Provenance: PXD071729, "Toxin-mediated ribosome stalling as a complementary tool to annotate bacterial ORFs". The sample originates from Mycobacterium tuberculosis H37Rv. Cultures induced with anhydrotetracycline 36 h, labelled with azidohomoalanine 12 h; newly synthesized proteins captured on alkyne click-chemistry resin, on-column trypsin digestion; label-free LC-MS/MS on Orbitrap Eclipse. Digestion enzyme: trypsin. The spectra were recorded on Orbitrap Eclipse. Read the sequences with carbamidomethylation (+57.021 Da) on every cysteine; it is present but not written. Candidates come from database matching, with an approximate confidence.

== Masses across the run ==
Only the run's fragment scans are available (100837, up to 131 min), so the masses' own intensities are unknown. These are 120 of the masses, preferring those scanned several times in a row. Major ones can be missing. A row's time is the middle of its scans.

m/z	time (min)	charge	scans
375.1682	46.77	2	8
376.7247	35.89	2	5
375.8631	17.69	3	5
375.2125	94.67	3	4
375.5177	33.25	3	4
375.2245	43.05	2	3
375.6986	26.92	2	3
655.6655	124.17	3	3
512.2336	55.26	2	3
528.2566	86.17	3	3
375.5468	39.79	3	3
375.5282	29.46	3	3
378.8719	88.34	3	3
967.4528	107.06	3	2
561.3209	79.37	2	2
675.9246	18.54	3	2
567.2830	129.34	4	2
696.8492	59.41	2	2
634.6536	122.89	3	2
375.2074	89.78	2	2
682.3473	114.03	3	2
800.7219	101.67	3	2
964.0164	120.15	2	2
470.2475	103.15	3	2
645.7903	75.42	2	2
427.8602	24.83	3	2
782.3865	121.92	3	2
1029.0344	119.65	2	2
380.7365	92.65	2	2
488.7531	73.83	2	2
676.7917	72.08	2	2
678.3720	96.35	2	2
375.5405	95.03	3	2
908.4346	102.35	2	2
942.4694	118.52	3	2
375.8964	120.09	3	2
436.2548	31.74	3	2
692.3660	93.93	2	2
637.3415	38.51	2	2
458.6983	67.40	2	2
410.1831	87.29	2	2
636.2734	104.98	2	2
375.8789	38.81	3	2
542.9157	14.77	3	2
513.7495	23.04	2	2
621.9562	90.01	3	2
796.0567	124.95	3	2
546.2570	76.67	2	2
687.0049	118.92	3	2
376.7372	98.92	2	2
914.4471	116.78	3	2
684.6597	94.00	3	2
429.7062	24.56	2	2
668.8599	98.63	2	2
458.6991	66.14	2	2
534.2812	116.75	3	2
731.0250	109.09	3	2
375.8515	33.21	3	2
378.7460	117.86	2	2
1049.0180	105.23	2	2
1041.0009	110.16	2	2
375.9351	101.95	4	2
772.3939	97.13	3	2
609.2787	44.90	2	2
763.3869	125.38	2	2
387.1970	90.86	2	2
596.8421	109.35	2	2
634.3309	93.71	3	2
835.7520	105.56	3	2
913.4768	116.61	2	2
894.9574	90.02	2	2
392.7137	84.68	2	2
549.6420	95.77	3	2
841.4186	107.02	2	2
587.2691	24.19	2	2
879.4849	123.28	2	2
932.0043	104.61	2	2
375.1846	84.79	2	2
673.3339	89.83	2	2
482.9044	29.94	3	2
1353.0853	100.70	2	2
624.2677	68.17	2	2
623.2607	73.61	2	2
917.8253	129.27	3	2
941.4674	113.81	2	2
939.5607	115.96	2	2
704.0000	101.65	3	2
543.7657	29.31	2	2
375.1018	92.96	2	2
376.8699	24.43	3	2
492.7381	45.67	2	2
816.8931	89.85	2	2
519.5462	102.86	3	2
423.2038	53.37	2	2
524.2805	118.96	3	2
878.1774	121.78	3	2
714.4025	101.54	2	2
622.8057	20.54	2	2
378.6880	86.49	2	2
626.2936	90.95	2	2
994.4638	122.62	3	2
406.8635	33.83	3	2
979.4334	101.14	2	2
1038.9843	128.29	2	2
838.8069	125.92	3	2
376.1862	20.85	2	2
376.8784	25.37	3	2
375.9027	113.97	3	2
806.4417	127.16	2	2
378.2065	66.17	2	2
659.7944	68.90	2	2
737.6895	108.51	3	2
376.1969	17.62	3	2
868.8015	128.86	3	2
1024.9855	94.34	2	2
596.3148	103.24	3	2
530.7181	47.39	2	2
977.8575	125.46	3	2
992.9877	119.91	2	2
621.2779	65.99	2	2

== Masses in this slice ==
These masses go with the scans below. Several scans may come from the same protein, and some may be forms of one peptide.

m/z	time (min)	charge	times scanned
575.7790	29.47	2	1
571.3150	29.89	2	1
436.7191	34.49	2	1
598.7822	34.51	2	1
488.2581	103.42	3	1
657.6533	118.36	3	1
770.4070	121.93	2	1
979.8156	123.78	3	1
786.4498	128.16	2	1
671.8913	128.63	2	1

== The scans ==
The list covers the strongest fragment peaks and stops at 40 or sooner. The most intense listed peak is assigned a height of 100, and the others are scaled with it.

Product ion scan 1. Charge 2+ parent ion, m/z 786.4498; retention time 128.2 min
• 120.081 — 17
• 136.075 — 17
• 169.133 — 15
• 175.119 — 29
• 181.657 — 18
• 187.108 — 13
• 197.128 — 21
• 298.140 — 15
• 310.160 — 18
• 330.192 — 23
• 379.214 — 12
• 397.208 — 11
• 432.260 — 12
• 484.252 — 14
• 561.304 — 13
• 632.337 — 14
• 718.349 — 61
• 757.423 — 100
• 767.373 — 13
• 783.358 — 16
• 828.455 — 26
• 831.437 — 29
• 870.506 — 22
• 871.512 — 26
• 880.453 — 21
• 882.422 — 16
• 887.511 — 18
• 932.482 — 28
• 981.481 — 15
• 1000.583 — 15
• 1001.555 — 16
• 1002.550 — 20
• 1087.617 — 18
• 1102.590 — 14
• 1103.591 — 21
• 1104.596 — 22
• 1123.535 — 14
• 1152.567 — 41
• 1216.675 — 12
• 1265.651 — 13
Likeliest peptide: LAAGTASLAAGTWLLR [fairly confident]
Matched peaks: 175.119 y1, 887.511 y8, 1000.583 y9, 1087.617 y10
Further peaks fit a co-eluting peptide: DVPAAQAVDNILGYTIGNDVSAR/3 at m/z 787.07, with 432.260 y4, 718.349 y7, 831.437 y8, 932.482 y9, 1152.567 y11, 1265.651 y12

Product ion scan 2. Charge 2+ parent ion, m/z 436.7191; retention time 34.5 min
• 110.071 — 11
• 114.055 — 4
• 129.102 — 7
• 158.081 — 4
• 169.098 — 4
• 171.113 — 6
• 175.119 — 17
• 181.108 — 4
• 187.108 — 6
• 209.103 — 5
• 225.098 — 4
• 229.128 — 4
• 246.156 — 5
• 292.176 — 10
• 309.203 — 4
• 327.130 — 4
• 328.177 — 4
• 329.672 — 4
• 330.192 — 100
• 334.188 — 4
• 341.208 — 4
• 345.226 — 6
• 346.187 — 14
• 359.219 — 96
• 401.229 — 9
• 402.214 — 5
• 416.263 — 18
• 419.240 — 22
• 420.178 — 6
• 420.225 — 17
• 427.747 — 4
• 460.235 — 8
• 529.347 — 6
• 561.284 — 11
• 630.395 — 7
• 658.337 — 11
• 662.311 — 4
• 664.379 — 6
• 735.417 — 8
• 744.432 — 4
Likeliest peptide: VDPTGPMR [fairly confident]
Matched peaks: 175.119 y1, 187.108 a2, 329.672 y6 2+, 460.235 y4, 561.284 y5, 658.337 y6
Further peaks fit a co-eluting peptide: QNTLAVAR/2 at m/z 436.75, with 246.156 y2, 345.226 y3, 416.263 y4, 529.347 y5, 630.395 y6

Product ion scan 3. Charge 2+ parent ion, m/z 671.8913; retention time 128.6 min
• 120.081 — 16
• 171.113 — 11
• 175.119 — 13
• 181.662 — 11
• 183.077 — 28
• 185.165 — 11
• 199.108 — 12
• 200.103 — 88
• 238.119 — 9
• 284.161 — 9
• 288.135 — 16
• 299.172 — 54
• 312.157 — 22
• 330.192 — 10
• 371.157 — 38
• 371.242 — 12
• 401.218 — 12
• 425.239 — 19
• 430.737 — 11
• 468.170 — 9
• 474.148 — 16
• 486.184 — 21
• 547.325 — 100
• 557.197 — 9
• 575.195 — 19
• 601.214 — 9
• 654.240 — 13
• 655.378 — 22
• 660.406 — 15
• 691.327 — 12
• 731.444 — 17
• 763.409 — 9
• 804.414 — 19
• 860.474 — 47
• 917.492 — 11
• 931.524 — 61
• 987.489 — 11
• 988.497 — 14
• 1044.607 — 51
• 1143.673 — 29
Likeliest peptide: AQVLAEALPW(kyn)LK [fairly confident]
Matched peaks: 183.077 b2-NH3, 200.103 b2, 288.135 internal-PW(kyn), 299.172 b3, 401.218 internal-LPW(kyn), 547.325 y4, 660.406 y5, 731.444 y6, 860.474 y7, 931.524 y8, 1044.607 y9, 1143.673 y10

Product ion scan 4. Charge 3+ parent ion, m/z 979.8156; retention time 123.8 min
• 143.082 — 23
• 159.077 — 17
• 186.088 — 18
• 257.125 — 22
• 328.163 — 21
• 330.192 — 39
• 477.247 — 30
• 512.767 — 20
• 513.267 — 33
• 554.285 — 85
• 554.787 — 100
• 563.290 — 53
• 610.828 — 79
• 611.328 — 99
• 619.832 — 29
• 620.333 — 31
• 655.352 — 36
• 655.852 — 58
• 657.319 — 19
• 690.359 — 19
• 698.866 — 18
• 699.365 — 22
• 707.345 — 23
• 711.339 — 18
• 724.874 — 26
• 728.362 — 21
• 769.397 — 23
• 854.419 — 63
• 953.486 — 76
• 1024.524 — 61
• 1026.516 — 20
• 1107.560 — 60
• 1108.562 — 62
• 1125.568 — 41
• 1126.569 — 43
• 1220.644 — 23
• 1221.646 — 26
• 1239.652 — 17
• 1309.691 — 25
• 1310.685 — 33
Likeliest peptide: AAAIHDQFVATLASSASSYAATEVANAAAAS [fairly confident]
Matched peaks: 143.082 b2, 159.077 y2-H2O, 186.088 internal-AN, 257.125 internal-ANA, 328.163 internal-ANAA, 477.247 b9 2+, 512.767 b10 2+, 554.285 b11-H2O 2+, 554.787 b11-H2O 2+ M+1, 563.290 b11 2+, 610.828 b12-H2O 2+, 611.328 b12-H2O 2+ M+1, 619.832 b12 2+, 620.333 b12 2+ M+1, 655.352 b13 2+, 657.319 y8-NH3, 690.359 b14-NH3 2+, 698.866 b14 2+, 699.365 b14 2+ M+1, 707.345 b7, 854.419 b8, 953.486 b9, 1024.524 b10, 1107.560 b11-H2O, 1108.562 b11-H2O M+1, 1125.568 b11, 1126.569 b11 M+1, 1220.644 b12-H2O, 1221.646 b12-H2O M+1, 1309.691 b13, 1310.685 b13 M+1

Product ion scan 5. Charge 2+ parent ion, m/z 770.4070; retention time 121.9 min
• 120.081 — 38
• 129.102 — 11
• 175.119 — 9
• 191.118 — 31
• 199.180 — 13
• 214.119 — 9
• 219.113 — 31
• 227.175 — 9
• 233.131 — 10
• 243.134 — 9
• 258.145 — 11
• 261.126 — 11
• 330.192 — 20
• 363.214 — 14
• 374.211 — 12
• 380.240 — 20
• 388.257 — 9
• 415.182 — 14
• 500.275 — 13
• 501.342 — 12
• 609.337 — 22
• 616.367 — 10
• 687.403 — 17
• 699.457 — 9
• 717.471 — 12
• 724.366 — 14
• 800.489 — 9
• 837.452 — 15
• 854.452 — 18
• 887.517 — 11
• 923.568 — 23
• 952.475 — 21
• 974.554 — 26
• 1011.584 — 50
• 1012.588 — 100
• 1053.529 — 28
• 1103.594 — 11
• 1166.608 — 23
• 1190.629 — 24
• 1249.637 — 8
Likeliest peptide: LLM(ox)LTDIDGLYTR [confident]
Matched peaks: 175.119 y1, 199.180 a2, 227.175 b2, 374.211 b3, 609.337 y5, 724.366 y6, 837.452 y7, 952.475 y8, 1053.529 y9, 1166.608 y10
Further peaks fit a co-eluting peptide: FAMSESSLADLLQK/2 at m/z 770.39, with 219.113 b2, 388.257 y3, 501.342 y4, 616.367 y5, 687.403 y6, 800.489 y7, 887.517 y8, 974.554 y9, 1103.594 y10, 1190.629 y11

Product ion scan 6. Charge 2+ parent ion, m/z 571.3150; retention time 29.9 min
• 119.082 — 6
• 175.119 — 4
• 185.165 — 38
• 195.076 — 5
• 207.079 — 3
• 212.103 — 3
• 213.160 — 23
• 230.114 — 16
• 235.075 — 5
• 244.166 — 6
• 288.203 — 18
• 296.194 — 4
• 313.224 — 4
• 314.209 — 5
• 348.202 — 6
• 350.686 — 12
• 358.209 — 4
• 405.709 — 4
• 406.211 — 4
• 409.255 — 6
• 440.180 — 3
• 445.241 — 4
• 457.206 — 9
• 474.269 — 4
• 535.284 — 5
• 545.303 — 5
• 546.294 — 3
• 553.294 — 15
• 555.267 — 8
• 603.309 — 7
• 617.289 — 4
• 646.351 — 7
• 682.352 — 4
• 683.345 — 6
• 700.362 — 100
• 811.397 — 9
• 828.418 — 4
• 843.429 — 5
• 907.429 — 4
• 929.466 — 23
Likeliest peptide: LVTQPGTSNPK [confident]
Matched peaks: 185.165 a2, 212.103 internal-NP, 213.160 b2, 230.114 internal-TQ, 244.166 y2, 296.194 b3-H2O, 314.209 b3, 350.686 y7 2+, 358.209 y3, 405.709 y8-H2O 2+, 406.211 y8-H2O 2+ M+1, 445.241 y4, 457.206 internal-PGTSN, 546.294 y5, 603.309 y6, 682.352 y7-H2O, 700.362 y7, 811.397 y8-NH3, 828.418 y8, 929.466 y9
Further peaks fit a co-eluting peptide: M(ox)SGGM(ox)TAADLR/2 at m/z 571.25, with 175.119 y1, 235.075 b2, 288.203 y2, 474.269 y4, 545.303 y5, 646.351 y6, 907.429 y9

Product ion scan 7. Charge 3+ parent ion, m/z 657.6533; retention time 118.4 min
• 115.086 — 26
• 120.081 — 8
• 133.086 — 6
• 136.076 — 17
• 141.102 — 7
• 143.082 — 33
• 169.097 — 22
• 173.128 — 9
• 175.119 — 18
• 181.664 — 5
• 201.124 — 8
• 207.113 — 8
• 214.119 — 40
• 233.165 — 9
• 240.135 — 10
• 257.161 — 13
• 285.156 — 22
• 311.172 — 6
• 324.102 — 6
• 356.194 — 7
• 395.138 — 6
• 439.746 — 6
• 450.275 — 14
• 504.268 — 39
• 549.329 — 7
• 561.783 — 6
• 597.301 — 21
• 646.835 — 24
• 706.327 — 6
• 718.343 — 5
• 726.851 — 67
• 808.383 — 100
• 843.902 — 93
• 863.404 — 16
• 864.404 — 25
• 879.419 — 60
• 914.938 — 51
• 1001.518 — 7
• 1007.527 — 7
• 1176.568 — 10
Likeliest peptide: AAAAAYCVADESIEAFRR [confident]
Matched peaks: 115.086 a2, 120.081 immonium F, 136.076 immonium Y, 143.082 b2, 173.128 internal-SI-CO, 175.119 y1, 201.124 internal-SI, 214.119 b3, 257.161 a4, 285.156 b4, 324.102 internal-YC, 356.194 b5, 395.138 internal-AYC, 439.746 y7 2+, 504.268 y8 2+, 549.329 y4, 561.783 y9 2+, 597.301 y10 2+, 646.835 y11 2+, 718.343 y12-NH3 2+, 726.851 y12 2+, 808.383 y13 2+, 843.902 y14 2+, 879.419 y15 2+, 914.938 y16 2+, 1007.527 y8, 1176.568 y10-NH3

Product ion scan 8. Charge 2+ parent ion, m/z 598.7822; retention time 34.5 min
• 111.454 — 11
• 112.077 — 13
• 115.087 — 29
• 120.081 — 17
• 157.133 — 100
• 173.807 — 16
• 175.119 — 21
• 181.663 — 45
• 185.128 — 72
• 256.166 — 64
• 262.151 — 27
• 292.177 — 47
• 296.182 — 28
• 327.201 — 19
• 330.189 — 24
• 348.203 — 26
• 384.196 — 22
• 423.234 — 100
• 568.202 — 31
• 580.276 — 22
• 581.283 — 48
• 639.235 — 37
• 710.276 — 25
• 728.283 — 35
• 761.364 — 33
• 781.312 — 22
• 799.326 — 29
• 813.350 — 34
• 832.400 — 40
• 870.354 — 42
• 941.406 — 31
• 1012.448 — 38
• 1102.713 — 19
Likeliest peptide: ALAAAAGEDHEAA [fairly confident]
Matched peaks: 157.133 a2, 185.128 b2, 256.166 b3, 327.201 b4, 710.276 y7-H2O, 728.283 y7, 781.312 y8-H2O, 799.326 y8, 870.354 y9, 941.406 y10, 1012.448 y11

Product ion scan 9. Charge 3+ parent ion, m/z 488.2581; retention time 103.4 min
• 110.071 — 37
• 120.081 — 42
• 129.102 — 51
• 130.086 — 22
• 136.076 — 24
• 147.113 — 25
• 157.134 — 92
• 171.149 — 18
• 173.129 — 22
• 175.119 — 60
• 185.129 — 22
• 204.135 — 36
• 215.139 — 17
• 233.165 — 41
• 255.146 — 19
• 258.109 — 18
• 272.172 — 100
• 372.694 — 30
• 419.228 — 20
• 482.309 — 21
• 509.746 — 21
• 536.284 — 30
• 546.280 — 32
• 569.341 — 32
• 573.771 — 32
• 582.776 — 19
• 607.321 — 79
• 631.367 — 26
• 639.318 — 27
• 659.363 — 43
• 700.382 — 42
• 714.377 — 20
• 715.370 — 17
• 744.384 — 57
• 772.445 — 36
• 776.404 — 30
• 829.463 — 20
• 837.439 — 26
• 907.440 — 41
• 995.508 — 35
Likeliest peptide: unassigned
Seems to contain ions of: LADAVSAHMSPPLR/3 at m/z 488.93, with 175.119 y1, 185.129 b2, 482.309 y4, 569.341 y5, 700.382 y6, 837.439 y7, 995.508 y9

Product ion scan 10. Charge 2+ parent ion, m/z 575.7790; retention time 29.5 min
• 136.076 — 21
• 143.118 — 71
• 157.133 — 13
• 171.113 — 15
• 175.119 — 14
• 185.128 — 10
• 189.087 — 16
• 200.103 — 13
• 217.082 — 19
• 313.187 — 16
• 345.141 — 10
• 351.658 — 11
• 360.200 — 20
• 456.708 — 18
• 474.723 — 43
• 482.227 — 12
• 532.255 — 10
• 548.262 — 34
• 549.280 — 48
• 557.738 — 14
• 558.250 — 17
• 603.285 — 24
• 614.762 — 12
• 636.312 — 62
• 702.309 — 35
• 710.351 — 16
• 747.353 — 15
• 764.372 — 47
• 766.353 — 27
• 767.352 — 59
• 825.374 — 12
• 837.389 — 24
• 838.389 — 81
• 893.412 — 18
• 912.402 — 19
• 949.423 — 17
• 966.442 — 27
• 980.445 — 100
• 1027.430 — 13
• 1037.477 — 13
Likeliest peptide: AVSEQSPNYR [confident]
Matched peaks: 136.076 immonium Y, 143.118 a2, 171.113 b2, 175.119 y1, 345.141 internal-SEQ, 532.255 y4-NH3, 549.280 y4, 636.312 y5, 764.372 y6, 893.412 y7, 980.445 y8
Further peaks fit a co-eluting peptide: LAQAYQDGGAR/2 at m/z 575.29, with 185.128 b2, 313.187 b3, 360.200 y4, 603.285 y6, 766.353 y7, 837.389 y8

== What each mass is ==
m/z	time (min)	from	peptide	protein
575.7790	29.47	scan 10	AVSEQSPNYR	Rv0906
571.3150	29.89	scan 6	LVTQPGTSNPK	Possible conserved membrane or secreted protein (O33272)
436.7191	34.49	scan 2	VDPTGPMR	Rv0906
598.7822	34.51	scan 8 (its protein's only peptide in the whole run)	ALAAAAGEDHEAA	Probable resolvase (I6XFU1) (rests on one peptide)
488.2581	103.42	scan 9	unknown	-
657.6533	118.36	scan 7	AAAAAYCVADESIEAFRR	Possible conserved membrane or secreted protein (O33272)
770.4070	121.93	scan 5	LLM(ox)LTDIDGLYTR	argB
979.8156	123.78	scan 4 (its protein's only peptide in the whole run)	AAAIHDQFVATLASSASSYAATEVANAAAAS	PE13 (rests on one peptide)
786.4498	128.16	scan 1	LAAGTASLAAGTWLLR	Rv0906
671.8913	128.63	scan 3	AQVLAEALPW(kyn)LK	argB

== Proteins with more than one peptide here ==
- Scans 1, 2 and 10: 3 peptides of Uncharacterized protein Rv0906 (Rv0906, P9WKP3). These scans cover residues 8-23, 41-50 and 358-365 of its 372 residues.
- Scans 3 and 5: 2 peptides of Acetylglutamate kinase (argB, P9WQ01). These scans cover residues 13-24 and 209-221 of its 294 residues.
- Scans 6 and 7: 2 peptides of Possible conserved membrane or secreted protein (Rv2969c, O33272). These scans cover residues 68-78 and 134-151 of its 255 residues.